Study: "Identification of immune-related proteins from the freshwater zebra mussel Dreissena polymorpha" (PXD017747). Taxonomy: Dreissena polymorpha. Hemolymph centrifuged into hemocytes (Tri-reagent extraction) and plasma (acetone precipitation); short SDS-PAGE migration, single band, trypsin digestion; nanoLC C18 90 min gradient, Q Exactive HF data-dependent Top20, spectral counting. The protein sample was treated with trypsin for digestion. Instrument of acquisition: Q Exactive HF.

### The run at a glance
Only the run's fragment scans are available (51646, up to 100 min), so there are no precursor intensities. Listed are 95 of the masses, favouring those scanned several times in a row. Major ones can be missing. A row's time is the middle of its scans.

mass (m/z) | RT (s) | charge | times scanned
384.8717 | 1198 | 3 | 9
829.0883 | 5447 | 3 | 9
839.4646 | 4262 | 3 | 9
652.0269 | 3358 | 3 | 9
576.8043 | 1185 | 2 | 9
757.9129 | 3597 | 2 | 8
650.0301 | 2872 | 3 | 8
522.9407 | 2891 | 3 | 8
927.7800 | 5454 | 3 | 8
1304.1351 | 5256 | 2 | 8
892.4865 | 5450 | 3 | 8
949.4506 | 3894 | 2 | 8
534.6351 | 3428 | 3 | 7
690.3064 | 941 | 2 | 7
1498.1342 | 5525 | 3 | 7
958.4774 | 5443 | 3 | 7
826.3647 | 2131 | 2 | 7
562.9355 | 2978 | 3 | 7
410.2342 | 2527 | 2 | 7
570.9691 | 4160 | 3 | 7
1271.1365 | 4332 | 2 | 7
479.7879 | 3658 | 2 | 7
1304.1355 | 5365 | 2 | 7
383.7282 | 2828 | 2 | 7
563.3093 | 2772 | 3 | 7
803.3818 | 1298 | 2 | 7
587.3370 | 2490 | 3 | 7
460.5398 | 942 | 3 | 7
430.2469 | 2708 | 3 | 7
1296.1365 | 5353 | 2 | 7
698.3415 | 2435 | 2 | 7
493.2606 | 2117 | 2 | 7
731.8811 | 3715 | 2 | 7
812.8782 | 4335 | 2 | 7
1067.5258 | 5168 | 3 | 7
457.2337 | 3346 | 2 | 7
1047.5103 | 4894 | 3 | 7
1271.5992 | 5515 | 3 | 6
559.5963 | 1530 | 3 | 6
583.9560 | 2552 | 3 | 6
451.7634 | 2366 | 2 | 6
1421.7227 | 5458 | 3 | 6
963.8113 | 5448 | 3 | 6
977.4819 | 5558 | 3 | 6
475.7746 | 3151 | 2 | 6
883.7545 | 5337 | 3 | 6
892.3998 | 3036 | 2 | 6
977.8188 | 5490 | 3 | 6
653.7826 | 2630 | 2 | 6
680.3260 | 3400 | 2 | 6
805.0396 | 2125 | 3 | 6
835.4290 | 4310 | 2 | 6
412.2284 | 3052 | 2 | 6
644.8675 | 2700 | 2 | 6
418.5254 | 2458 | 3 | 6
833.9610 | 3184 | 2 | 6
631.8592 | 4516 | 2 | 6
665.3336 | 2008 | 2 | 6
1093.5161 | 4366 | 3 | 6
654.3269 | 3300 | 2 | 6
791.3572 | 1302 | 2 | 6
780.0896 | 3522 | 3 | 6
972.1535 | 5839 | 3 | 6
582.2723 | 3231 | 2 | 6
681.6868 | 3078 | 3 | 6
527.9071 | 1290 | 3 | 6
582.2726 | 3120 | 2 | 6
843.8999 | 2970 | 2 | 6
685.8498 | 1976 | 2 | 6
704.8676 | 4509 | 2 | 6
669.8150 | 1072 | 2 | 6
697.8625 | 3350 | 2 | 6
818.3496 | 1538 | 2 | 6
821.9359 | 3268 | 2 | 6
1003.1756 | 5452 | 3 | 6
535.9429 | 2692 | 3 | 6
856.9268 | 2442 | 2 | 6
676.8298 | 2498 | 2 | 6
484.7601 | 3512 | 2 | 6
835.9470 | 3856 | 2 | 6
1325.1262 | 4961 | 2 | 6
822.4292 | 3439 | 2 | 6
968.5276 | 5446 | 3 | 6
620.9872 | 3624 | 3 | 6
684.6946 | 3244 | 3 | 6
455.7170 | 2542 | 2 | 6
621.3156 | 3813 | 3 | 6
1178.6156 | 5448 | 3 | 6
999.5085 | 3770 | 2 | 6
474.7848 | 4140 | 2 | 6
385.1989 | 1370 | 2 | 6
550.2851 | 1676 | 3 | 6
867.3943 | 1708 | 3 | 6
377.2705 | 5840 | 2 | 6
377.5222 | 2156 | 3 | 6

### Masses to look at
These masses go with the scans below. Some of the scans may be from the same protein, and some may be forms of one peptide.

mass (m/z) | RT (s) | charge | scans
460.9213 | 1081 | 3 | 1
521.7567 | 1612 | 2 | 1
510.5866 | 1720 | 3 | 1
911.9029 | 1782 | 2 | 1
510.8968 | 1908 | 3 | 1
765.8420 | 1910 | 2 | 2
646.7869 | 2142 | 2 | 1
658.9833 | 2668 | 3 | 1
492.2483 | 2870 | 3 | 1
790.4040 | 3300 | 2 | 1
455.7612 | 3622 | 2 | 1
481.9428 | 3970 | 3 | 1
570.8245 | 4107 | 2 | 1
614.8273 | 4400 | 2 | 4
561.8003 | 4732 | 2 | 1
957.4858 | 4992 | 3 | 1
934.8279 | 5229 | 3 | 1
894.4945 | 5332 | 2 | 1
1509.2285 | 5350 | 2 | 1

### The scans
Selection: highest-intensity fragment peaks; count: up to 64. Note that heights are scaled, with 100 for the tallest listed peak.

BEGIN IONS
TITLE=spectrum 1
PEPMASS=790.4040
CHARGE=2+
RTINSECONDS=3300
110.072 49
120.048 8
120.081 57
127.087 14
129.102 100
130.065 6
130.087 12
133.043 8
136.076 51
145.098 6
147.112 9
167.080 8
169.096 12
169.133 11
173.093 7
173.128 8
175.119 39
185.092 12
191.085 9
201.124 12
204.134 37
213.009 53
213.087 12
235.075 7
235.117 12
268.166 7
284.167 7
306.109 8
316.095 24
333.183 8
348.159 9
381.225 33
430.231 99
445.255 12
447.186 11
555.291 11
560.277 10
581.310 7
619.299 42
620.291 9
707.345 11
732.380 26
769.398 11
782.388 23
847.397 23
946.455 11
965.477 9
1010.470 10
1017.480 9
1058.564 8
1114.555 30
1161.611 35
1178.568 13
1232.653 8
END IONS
Candidate: ISM[Oxidation]APVSSTFIPEGK (99%)
Matched peaks:
- 129.102: y1-H2O
- 430.231: y4
- 120.081: immonium F
- 204.134: y2
- 1161.611: y11
- 201.124: b2
- 130.087: y1-NH3
- 147.112: y1
- 348.159: b3
- 1232.653: y12
- 306.109: int SM[Oxidation]A
- 173.128: a2
- 581.310: y11++
- 268.166: int APV

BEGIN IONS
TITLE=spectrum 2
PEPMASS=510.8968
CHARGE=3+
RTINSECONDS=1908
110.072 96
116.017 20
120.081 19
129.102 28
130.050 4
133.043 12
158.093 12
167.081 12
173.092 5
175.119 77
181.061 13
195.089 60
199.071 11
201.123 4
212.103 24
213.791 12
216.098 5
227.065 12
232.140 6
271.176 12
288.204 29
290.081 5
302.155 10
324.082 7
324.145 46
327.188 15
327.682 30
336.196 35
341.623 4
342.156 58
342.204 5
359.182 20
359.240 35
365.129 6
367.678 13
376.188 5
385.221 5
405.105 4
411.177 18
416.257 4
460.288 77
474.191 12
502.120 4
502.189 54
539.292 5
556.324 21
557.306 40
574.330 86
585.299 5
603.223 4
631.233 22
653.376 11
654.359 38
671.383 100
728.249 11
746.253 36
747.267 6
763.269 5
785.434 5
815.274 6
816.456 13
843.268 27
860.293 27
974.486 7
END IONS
Candidate: HGFC[Carbamidomethyl]EDNPNTALR (99%)
Matched peaks:
- 671.383: y6
- 110.072: immonium H
- 574.330: y5
- 175.119: y1
- 460.288: y4
- 195.089: b2
- 342.156: b3
- 502.189: b4
- 324.145: b3-H2O
- 557.306: y5-NH3
- 654.359: y6-NH3
- 746.253: b6
- 336.196: y6++
- 359.240: y3
- 327.682: y6-NH3++
- 288.204: y2
- 843.268: b7-NH3
- 860.293: b7
- 212.103: int NP
- 631.233: b5
- 556.324: y5-H2O
- 120.081: immonium F
- 327.188: y6-H2O++
- 474.191: a4
- 271.176: y2-NH3
- 133.043: immonium C(cam)
- 158.093: y1-NH3
- 728.249: b6-H2O
- 653.376: y6-H2O
- 365.129: int GFC[Carbamidomethyl]
- 216.098: int NT
- 785.434: y7
- 290.081: int C[Carbamidomethyl]E
- 173.092: int TA
- 405.105: int C[Carbamidomethyl]ED

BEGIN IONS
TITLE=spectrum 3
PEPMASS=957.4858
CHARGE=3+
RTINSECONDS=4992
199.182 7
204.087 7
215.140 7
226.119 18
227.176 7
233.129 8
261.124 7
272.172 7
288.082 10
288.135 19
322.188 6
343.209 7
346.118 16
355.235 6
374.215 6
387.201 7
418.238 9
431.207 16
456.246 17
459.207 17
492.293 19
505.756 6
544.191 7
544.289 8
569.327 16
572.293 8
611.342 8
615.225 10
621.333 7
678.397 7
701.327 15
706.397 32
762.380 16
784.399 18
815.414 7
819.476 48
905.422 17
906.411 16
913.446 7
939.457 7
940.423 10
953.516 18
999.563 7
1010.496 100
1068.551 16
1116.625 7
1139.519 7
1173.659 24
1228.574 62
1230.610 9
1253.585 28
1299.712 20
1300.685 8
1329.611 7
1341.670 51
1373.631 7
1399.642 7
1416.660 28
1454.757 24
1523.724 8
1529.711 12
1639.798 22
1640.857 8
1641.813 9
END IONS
Candidate: DVQLIHIPTVGPALYNEPEYEGIFR (90%)
Matched peaks:
- 1010.496: y8
- 819.476: b7
- 706.397: b6
- 1416.660: y11
- 1253.585: y10
- 1173.659: b11
- 492.293: y4
- 226.119: int GPA
- 784.399: y6
- 456.246: b4
- 569.327: b5
- 1529.711: y12
- 418.238: y3-NH3
- 1139.519: y9
- 1399.642: y11-NH3
- 999.563: b9-H2O
- 678.397: a6
- 1116.625: b10
- 199.182: int LI-CO
- 621.333: y5
- 913.446: y7
- 227.176: int LI
- 355.235: int QLI
- 505.756: y8++
- 322.188: y2

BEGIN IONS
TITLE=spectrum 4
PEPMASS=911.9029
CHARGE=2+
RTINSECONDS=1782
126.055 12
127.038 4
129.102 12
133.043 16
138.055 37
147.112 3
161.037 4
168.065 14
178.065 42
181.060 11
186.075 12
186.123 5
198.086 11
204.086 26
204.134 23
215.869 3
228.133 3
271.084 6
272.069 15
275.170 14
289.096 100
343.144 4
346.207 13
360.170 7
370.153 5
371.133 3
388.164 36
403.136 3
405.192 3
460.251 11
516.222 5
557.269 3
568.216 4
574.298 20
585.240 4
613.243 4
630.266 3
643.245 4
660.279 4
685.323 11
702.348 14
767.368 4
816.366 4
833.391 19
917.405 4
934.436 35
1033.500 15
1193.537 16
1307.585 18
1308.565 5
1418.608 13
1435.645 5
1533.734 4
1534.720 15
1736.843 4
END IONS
Candidate: C[Carbamidomethyl]QVQNC[Carbamidomethyl]VTMQNNAAGK (99%)
Matched peaks:
- 289.096: b2
- 388.164: b3
- 934.436: y9
- 204.134: y2
- 574.298: y6
- 833.391: y8
- 1307.585: y12
- 1193.537: y11
- 133.043: a1
- 272.069: b2-NH3
- 1534.720: y14
- 1033.500: y10
- 275.170: y3
- 702.348: y7
- 1418.608: y13-NH3
- 346.207: y4
- 129.102: y1-H2O
- 460.251: y5
- 685.323: y7-NH3
- 360.170: a3
- 271.084: b2-H2O
- 516.222: b4
- 1435.645: y13
- 370.153: b3-H2O
- 186.123: y2-H2O
- 613.243: b5-NH3
- 917.405: y9-NH3
- 816.366: y8-NH3
- 371.133: b3-NH3
- 403.136: int QNC[Carbamidomethyl]
- 630.266: b5
- 557.269: y6-NH3
- 228.133: int QV
- 147.112: y1

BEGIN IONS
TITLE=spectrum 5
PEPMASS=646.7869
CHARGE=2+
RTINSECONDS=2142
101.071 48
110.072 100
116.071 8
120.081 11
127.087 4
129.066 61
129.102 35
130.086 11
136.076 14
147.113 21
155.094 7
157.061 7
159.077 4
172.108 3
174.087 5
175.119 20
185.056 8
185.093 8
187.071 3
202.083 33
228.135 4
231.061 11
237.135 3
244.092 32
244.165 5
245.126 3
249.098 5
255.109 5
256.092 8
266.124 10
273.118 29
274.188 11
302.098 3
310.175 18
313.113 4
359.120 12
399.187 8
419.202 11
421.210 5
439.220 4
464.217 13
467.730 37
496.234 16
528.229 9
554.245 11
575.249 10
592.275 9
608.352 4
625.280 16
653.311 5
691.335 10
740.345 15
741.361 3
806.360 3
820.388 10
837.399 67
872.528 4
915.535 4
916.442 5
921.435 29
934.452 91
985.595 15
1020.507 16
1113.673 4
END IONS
Candidate: GADDPPSVDEYK (99%)
Matched peaks:
- 934.452: y8
- 837.399: y7
- 129.066: b2
- 101.071: a2
- 467.730: y8++
- 129.102: y1-H2O
- 244.092: b3
- 147.113: y1
- 310.175: y2
- 625.280: int PPSVDE
- 740.345: y6
- 136.076: immonium Y
- 359.120: b4
- 419.202: y7++
- 130.086: y1-NH3
- 231.061: int DD
- 554.245: y4
- 528.229: int PSVDE
- 399.187: int PSVD
- 185.093: int PS
- 421.210: y3-H2O
- 653.311: y5
- 916.442: y8-H2O
- 439.220: y3
- 159.077: int AD-CO
- 302.098: int ADD
- 187.071: int AD
Probable second peptide in the scan: NSAVTEVQGMEK, 2+, precursor 646.81. Ions: b2 202.083, b3 273.118, y4 464.217, y5 592.275, y7 820.388, y8 921.435, y9 1020.507

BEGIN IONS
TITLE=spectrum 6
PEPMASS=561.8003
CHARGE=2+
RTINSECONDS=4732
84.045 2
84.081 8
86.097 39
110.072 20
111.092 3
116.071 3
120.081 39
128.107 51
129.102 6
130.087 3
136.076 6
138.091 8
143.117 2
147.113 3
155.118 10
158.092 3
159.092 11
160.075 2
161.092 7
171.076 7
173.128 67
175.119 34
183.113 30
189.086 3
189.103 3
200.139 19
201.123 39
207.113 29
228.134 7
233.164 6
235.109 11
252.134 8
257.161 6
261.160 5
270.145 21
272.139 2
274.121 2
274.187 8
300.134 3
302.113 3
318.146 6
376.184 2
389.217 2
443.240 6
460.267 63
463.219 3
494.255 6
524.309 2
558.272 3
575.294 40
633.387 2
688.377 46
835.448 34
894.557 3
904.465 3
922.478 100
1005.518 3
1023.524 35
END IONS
Candidate: VTSFLDWVR (99%)
Matched peaks:
- 922.478: y7
- 173.128: a2
- 460.267: y3
- 688.377: y5
- 575.294: y4
- 86.097: immonium L/I
- 201.123: b2
- 120.081: immonium F
- 1023.524: y8
- 175.119: y1
- 835.448: y6
- 183.113: b2-H2O
- 207.113: int SF-CO
- 270.145: b3-H2O
- 235.109: int SF
- 159.092: immonium W
- 274.187: y2
- 161.092: int TS-CO
- 171.076: int TS-H2O
- 257.161: y2-NH3
- 233.164: int FL-CO
- 443.240: y3-NH3
- 261.160: int FL
- 189.086: int TS
- 904.465: y7-H2O
- 1005.518: y8-H2O
- 463.219: int SFLD
- 158.092: y1-NH3
- 302.113: int DW
- 558.272: y4-NH3
- 376.184: int FLD

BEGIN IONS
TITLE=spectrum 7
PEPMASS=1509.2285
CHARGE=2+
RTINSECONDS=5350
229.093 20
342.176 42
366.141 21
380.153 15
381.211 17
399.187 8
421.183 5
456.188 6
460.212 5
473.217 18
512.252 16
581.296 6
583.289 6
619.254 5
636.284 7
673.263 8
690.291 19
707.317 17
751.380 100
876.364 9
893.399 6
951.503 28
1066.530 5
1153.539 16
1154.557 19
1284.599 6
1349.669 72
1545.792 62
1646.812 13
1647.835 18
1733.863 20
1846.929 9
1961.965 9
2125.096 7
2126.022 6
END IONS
Candidate: NNLMYAWYDLSTPVPVSDSLPAAMFSK (99%)
Matched peaks:
- 751.380: y7
- 1349.669: y13
- 1545.792: y15
- 342.176: b3
- 951.503: y9
- 1733.863: y17
- 229.093: b2
- 690.291: b6-NH3
- 473.217: b4
- 381.211: y3
- 707.317: b6
- 1153.539: y11
- 512.252: y4
- 876.364: b7-NH3
- 1961.965: y19
- 1846.929: y18
- 399.187: int PVSD
- 636.284: b5
- 456.188: b4-NH3
- 583.289: y5
- 893.399: b7
- 1066.530: y10
- 619.254: b5-NH3
- 421.183: int YAW

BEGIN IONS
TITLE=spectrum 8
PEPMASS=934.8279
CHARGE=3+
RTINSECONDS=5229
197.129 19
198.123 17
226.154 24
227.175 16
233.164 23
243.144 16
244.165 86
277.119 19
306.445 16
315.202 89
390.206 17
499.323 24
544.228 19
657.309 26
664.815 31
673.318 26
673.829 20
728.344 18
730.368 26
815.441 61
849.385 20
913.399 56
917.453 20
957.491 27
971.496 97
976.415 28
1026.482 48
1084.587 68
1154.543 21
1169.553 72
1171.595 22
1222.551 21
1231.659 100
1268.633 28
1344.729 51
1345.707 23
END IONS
Candidate: K[Carbamyl]AFEEAEKNSPAIIFIDELDAIAPK (40%)
Matched peaks:
- 1231.659: y11
- 971.496: y9
- 315.202: y3
- 244.165: y2
- 1084.587: y10
- 1344.729: y12
- 664.815: b12-NH3++
- 673.318: b12++
- 226.154: y2-H2O
- 499.323: y5
- 277.119: int FE
- 390.206: b3
- 227.175: int II
- 243.144: b2

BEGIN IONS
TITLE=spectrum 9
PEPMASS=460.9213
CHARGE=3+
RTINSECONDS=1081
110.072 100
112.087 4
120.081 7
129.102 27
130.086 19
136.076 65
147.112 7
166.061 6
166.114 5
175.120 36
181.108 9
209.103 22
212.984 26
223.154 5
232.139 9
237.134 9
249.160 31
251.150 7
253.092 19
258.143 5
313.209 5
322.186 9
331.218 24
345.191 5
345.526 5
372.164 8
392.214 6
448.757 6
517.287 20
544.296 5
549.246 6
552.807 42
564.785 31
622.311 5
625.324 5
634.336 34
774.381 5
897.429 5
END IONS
Candidate: IYAHLVHTDRR (99%)
Matched peaks:
- 110.072: immonium H
- 136.076: immonium Y
- 552.807: y9++
- 175.120: y1
- 634.336: y10++
- 249.160: a2
- 331.218: y2
- 209.103: int AH
- 517.287: y8++
- 322.186: int AHL
- 181.108: int AH-CO
- 237.134: int VH
- 251.150: int HL
- 392.214: y6++
- 448.757: y7++
- 625.324: y10-H2O++
- 223.154: int HL-CO
- 166.114: y2++
- 313.209: y2-H2O
- 345.526: y8+++ 13C
- 345.191: y8+++
- 544.296: y9-NH3++
- 112.087: immonium R-NH3

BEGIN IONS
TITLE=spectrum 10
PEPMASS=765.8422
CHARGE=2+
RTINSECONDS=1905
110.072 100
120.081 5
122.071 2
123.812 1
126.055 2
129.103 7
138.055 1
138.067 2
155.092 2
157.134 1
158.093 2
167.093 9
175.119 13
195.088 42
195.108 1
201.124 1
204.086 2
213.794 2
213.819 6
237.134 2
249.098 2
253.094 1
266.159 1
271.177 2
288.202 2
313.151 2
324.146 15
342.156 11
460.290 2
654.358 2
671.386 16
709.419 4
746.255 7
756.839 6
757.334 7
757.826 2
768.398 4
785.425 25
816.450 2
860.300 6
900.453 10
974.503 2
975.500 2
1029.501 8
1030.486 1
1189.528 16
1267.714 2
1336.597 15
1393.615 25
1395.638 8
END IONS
Same neutral mass as scan 2, in a different charge state and at about the same time. Shared peaks include that scan's b3, b6, b7, y1, y2, y4, y6 and y7.
Candidate: HGFC[Carbamidomethyl]EDNPNTALR (99%)
Matched peaks:
- 110.072: immonium H
- 195.088: b2
- 1393.615: y12
- 785.425: y7
- 1189.528: y10
- 671.386: y6
- 324.146: b3-H2O
- 1336.597: y11
- 175.119: y1
- 342.156: b3
- 900.453: y8
- 167.093: a2
- 1029.501: y9
- 757.334: prec-NH3++
- 746.255: b6
- 860.300: b7
- 756.839: prec-H2O++
- 120.081: immonium F
- 768.398: y7-NH3
- 654.358: y6-NH3
- 158.093: y1-NH3
- 288.202: y2
- 460.290: y4
- 271.177: y2-NH3
- 313.151: int PNT

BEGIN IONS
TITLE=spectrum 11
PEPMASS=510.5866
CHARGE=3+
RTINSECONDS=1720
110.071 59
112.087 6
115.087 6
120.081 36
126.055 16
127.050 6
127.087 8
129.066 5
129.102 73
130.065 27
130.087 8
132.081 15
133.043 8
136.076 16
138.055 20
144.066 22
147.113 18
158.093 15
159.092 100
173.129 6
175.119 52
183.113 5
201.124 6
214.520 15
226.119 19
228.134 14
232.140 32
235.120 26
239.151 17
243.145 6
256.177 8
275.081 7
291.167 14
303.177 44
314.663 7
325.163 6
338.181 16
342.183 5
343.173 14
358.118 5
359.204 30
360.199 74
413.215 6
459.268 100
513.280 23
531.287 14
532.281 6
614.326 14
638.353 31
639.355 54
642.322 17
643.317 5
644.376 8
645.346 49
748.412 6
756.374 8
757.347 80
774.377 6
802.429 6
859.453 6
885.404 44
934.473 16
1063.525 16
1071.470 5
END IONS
Candidate: VRQEEDQWVQGR (99%)
Matched peaks:
- 459.268: y4
- 159.092: immonium W
- 757.347: b6
- 360.199: y3
- 175.119: y1
- 645.346: y5
- 885.404: b7
- 120.081: b2-NH3++
- 232.140: y2
- 513.280: b4
- 239.151: b2-NH3
- 642.322: b5
- 158.093: y1-NH3
- 614.326: a5
- 343.173: y3-NH3
- 228.134: int VQ
- 256.177: b2
- 756.374: y6-NH3
- 314.663: y5-NH3++
- 112.087: immonium R-NH3

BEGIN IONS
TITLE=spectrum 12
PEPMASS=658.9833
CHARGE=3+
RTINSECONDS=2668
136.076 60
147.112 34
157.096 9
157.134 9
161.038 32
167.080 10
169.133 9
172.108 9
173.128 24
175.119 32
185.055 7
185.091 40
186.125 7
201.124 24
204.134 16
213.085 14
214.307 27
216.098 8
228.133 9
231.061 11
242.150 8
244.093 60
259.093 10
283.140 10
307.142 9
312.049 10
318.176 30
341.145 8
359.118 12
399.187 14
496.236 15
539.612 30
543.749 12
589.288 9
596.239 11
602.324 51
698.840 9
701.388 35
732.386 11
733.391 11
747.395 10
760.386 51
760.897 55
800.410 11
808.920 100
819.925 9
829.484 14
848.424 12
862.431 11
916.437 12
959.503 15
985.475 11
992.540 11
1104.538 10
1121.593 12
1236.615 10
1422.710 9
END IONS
Against scan 5, the neutral mass is about 682.37 Da heavier. Shared peaks include scan 5's b3, b4 and y1. Shifted by that mass, divided by the ion's charge: scan 5's y2 to 992.540 (y9 here), y3 to 1121.593 (y10 here), y4 to 1236.615 (y11 here), y6 to 1422.710 (y13 here), y7++ to 760.386 (y14++ here).
Candidate: GADDPPSVDEYKVGNINGK (99%)
Matched peaks:
- 808.920: y15++
- 244.093: b3
- 136.076: immonium Y
- 602.324: y6
- 760.386: y14++
- 185.091: int PS
- 701.388: y7
- 147.112: y1
- 318.176: y3
- 204.134: y2
- 496.236: int PPSVD
- 213.085: int DP
- 829.484: y8
- 399.187: int PSVD
- 359.118: b4
- 1121.593: y10
- 800.410: y15-NH3++
- 231.061: int DD
- 992.540: y9
- 1236.615: y11
- 167.080: int PS-H2O
- 157.096: int VG
- 1422.710: y13
- 228.133: int NI
- 216.098: a3
- 186.125: y2-H2O

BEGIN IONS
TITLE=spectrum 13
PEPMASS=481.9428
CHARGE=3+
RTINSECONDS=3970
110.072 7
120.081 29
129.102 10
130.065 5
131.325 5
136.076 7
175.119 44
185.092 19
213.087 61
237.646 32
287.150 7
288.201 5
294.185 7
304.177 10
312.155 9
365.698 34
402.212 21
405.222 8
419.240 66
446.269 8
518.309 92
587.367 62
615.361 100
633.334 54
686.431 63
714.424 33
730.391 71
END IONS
Candidate: FRTPLVPDVPFR (99%)
Matched peaks:
- 615.361: b5
- 518.309: y4
- 730.391: y6
- 419.240: y3
- 686.431: a6
- 587.367: a5
- 213.087: int PD
- 633.334: y5
- 175.119: y1
- 365.698: y6++
- 714.424: b6
- 120.081: immonium F
- 402.212: y3-NH3
- 185.092: int PD-CO
- 304.177: b2
- 312.155: int VPD
- 405.222: b3
- 287.150: b2-NH3

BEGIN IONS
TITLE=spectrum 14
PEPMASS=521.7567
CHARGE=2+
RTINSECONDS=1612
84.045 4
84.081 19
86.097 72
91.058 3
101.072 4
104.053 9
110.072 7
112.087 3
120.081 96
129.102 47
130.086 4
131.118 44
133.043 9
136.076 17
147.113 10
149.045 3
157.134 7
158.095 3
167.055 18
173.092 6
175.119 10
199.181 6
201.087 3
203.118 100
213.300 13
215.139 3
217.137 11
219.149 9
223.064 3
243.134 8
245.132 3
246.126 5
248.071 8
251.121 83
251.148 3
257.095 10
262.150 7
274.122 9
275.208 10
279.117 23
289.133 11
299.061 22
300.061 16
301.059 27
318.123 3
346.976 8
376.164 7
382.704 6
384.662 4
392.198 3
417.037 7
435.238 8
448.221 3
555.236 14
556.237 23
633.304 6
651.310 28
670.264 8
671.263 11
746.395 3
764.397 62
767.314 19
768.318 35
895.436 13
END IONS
Candidate: FMLESC[Carbamidomethyl]KK (99%)
Matched peaks:
- 120.081: immonium F
- 251.121: a2
- 86.097: immonium L/I
- 764.397: y6
- 129.102: y1-H2O
- 768.318: b6
- 651.310: y5
- 279.117: b2
- 84.081: immonium K-NH3
- 895.436: y7
- 289.133: int C[Carbamidomethyl]K
- 217.137: int ML-CO
- 275.208: y2
- 147.113: y1
- 104.053: immonium M
- 133.043: immonium C(cam)
- 248.071: int SC[Carbamidomethyl]
- 435.238: y3
- 243.134: int LE
- 376.164: int SC[Carbamidomethyl]K
- 382.704: y6++
- 633.304: y5-H2O
- 130.086: y1-NH3
- 84.045: immonium E-H2O
- 215.139: int LE-CO
- 245.132: int ML
- 448.221: y7++
- 392.198: b3
- 746.395: y6-H2O

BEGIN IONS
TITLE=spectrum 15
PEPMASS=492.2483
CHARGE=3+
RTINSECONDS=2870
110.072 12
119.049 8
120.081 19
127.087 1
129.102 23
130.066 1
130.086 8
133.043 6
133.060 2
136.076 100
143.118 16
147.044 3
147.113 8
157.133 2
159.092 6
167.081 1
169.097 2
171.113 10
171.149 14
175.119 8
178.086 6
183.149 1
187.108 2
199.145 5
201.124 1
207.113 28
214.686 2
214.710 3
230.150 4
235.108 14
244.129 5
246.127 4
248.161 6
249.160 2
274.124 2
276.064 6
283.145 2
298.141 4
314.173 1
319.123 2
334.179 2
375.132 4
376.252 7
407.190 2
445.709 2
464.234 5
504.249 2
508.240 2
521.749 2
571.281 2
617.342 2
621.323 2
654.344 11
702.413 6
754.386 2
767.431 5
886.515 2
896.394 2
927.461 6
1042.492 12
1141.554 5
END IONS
Candidate: YAVVDC[Carbamidomethyl]LYDKTK (99%)
Matched peaks:
- 136.076: immonium Y
- 207.113: a2
- 129.102: y1-H2O
- 143.118: int AV-CO
- 235.108: b2
- 171.149: int VV-CO
- 1042.492: y8
- 654.344: y5
- 171.113: int AV
- 147.113: y1
- 130.086: y1-NH3
- 376.252: y3
- 276.064: int DC[Carbamidomethyl]
- 927.461: y7
- 248.161: y2
- 133.043: immonium C(cam)
- 1141.554: y9
- 199.145: int VV
- 767.431: y6
- 464.234: y7++
- 244.129: int DK
- 246.127: int C[Carbamidomethyl]L-CO
- 375.132: int VDC[Carbamidomethyl]
- 230.150: y2-H2O
- 571.281: y9++
- 508.240: int YDKT
- 407.190: int YDK
- 521.749: y8++
- 274.124: int C[Carbamidomethyl]L
- 334.179: b3
- 314.173: int VVD

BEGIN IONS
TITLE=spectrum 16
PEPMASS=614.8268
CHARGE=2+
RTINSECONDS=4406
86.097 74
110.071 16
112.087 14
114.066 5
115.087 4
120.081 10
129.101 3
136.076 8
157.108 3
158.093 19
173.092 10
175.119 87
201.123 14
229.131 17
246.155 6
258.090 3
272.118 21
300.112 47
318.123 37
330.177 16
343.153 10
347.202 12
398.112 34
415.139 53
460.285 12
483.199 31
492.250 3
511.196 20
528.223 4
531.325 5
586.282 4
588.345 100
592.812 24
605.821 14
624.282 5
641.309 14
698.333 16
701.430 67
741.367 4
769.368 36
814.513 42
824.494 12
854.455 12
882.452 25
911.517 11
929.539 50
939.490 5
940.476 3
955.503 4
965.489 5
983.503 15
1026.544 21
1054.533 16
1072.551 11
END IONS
Candidate: C[Pyro-carbamidomethyl]RDIIGALTAR (75%)
Matched peaks:
- 588.345: y6
- 175.119: y1
- 86.097: immonium L/I
- 701.430: y7
- 415.139: b3
- 929.539: y9
- 300.112: b2
- 814.513: y8
- 769.368: b7
- 398.112: b3-NH3
- 882.452: b8
- 1026.544: a10
- 272.118: a2
- 511.196: b4-NH3
- 158.093: y1-NH3
- 229.131: y2-NH3
- 1054.533: b10
- 330.177: y3-NH3
- 698.333: b6
- 983.503: b9
- 605.821: prec-H2O++
- 112.087: immonium R-NH3
- 641.309: b5
- 854.455: a8
- 347.202: y3
- 460.285: y4
- 173.092: int TA
- 246.155: y2
- 965.489: b9-H2O
- 531.325: y5
- 624.282: b5-NH3
- 741.367: a7
- 955.503: a9
- 528.223: b4
- 492.250: b9++
- 157.108: y1-H2O

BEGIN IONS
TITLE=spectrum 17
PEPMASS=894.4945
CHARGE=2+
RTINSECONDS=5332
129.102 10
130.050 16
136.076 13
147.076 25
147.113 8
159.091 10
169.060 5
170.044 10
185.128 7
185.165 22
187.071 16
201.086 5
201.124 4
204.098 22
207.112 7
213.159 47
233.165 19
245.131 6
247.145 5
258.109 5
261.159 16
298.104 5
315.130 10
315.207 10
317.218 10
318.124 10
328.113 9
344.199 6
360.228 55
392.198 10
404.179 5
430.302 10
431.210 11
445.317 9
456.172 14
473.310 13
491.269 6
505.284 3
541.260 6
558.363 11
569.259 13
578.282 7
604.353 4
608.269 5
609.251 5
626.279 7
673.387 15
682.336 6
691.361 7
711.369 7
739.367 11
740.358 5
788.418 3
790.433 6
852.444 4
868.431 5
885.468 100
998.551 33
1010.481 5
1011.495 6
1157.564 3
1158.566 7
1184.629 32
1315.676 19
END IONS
Candidate: LVFIMWLPDDQLGIK (99%)
Matched peaks:
- 885.468: y8
- 360.228: b3
- 213.159: b2
- 998.551: y9
- 1184.629: y10
- 185.165: a2
- 1315.676: y11
- 233.165: int FI-CO
- 261.159: int FI
- 673.387: y6
- 456.172: int PDDQ
- 569.259: int PDDQL
- 473.310: b4
- 431.210: int IMW
- 558.363: y5
- 392.198: int FIM
- 129.102: y1-H2O
- 430.302: y4
- 317.218: y3
- 318.124: int MW
- 159.091: immonium W
- 445.317: a4
- 328.113: int PDD
- 147.113: y1
- 578.282: int FIMW
- 626.279: int PDDQLG
- 790.433: b6
- 245.131: int IM
- 491.269: y9-NH3++
- 247.145: int VF
- 604.353: b5
- 788.418: y7

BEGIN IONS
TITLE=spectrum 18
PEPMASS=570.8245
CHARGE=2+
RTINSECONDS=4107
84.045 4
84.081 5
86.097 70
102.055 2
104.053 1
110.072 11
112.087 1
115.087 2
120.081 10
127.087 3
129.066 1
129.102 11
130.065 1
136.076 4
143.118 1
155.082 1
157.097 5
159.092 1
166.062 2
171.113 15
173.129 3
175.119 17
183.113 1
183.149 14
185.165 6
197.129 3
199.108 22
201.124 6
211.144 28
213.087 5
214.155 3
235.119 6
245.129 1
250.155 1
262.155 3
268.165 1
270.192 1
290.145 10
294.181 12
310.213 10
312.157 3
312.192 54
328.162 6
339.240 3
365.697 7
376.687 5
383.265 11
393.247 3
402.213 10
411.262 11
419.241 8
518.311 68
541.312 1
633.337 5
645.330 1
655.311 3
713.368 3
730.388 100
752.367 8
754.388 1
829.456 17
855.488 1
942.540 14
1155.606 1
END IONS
Relative to scan 13, this peptide measures about 303.17 Da lighter. The peaks in common include scan 13's y1, y3, y4, y5, y6 and y6++. Moved by the same mass: scan 13's b5 to 312.192 (b3 here), b6 to 411.262 (b4 here).
Candidate: TPLVPDVPFR (99%)
Matched peaks:
- 730.388: y6
- 86.097: immonium L/I
- 518.311: y4
- 312.192: b3
- 211.144: int PL
- 199.108: b2
- 175.119: y1
- 829.456: y7
- 171.113: a2
- 183.149: int PL-CO
- 942.540: y8
- 294.181: b3-H2O
- 411.262: b4
- 383.265: a4
- 120.081: immonium F
- 310.213: int PLV
- 402.213: y3-NH3
- 419.241: y3
- 365.697: y6++
- 633.337: y5
- 213.087: int PD
- 713.368: y6-NH3
- 393.247: b4-H2O
- 312.157: int VPD
- 197.129: int VP
- 112.087: immonium R-NH3
- 245.129: int PF

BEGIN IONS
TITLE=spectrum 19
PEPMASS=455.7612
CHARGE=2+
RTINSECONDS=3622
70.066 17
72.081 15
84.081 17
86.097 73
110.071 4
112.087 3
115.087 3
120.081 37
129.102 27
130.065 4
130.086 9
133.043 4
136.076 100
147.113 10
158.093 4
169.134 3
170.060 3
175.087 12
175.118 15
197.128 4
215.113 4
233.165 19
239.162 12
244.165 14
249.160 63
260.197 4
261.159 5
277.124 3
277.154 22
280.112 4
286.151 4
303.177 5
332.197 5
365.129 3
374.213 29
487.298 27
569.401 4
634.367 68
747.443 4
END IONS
Candidate: YLFLAAGR (99%)
Matched peaks:
- 136.076: immonium Y
- 86.097: immonium L/I
- 634.367: y6
- 249.160: a2
- 120.081: immonium F
- 374.213: y4
- 487.298: y5
- 277.154: b2
- 233.165: int LF-CO
- 175.118: y1
- 261.159: int LF
- 332.197: int FLA
- 303.177: y3
- 158.093: y1-NH3
- 286.151: y3-NH3
- 215.113: y2-NH3
- 747.443: y7
- 112.087: immonium R-NH3

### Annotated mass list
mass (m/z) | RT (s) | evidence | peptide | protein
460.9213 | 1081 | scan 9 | IYAHLVHTDRR | Amine oxidase (A0A9D4QP63)
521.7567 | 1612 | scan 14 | FMLESC[Carbamidomethyl]KK | Metalloendopeptidase (A0A9D4FVU7)
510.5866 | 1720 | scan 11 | VRQEEDQWVQGR | Amine oxidase (A0A9D4QP63)
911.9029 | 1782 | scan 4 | C[Carbamidomethyl]QVQNC[Carbamidomethyl]VTMQNNAAGK | Sushi domain-containing protein (A0A9D4LH93)
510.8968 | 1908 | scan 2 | HGFC[Carbamidomethyl]EDNPNTALR | Metalloendopeptidase (A0A9D4FVU7)
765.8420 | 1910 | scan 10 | HGFC[Carbamidomethyl]EDNPNTALR | Metalloendopeptidase (A0A9D4FVU7)
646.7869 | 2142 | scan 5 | GADDPPSVDEYK | Amine oxidase (A0A9D4QP63)
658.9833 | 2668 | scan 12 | GADDPPSVDEYKVGNINGK | Amine oxidase (A0A9D4QP63)
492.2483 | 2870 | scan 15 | YAVVDC[Carbamidomethyl]LYDKTK | ADF-H domain-containing protein (A0A9D4R2Y1)
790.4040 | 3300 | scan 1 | ISM[Oxidation]APVSSTFIPEGK | Amine oxidase (A0A9D4QP63)
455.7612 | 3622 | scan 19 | YLFLAAGR | Glutathione S-transferase (A0A9D4S7Y8)
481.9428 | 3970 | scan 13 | FRTPLVPDVPFR | Amine oxidase (A0A9D4QP63)
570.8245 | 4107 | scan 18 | TPLVPDVPFR | Amine oxidase (A0A9D4QP63)
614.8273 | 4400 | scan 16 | C[Pyro-carbamidomethyl]RDIIGALTAR (uncertain) | Uncharacterized protein (A0A9D4RP99), if the peptide is right
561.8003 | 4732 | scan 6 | VTSFLDWVR | Peptidase S1 domain-containing protein (A0A9D4DF04)
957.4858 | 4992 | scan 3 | DVQLIHIPTVGPALYNEPEYEGIFR | Acetyl-CoA hydrolase (A0A9D4JRH9)
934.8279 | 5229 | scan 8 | K[Carbamyl]AFEEAEKNSPAIIFIDELDAIAPK (only a guess) | ATPase AAA-type core domain-containing protein (A0A9D4BJE8), if the peptide is right
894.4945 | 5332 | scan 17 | LVFIMWLPDDQLGIK | ADF-H domain-containing protein (A0A9D4R2Y1)
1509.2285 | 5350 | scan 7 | NNLMYAWYDLSTPVPVSDSLPAAMFSK | Sushi domain-containing protein (A0A9D4LH93)

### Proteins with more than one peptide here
- Scans 1, 5, 9, 11, 12, 13 and 18: 7 peptides of Amine oxidase (DPMN_110670, A0A9D4QP63). These scans cover residues 179-208, 261-275, 357-368 and 605-616 of its 831 residues.
- Scans 2, 10 and 14: 2 peptides of Metalloendopeptidase (DPMN_132826, A0A9D4FVU7). These scans cover residues 388-395 and 696-708 of its 758 residues.
- Scans 4 and 7: 2 peptides of Sushi domain-containing protein (DPMN_100300, A0A9D4LH93). These scans cover residues 305-320 and 478-504 of its 611 residues.
- Scans 15 and 17: 2 peptides of ADF-H domain-containing protein (DPMN_093835, A0A9D4R2Y1). These scans cover residues 87-98 and 102-116 of its 161 residues.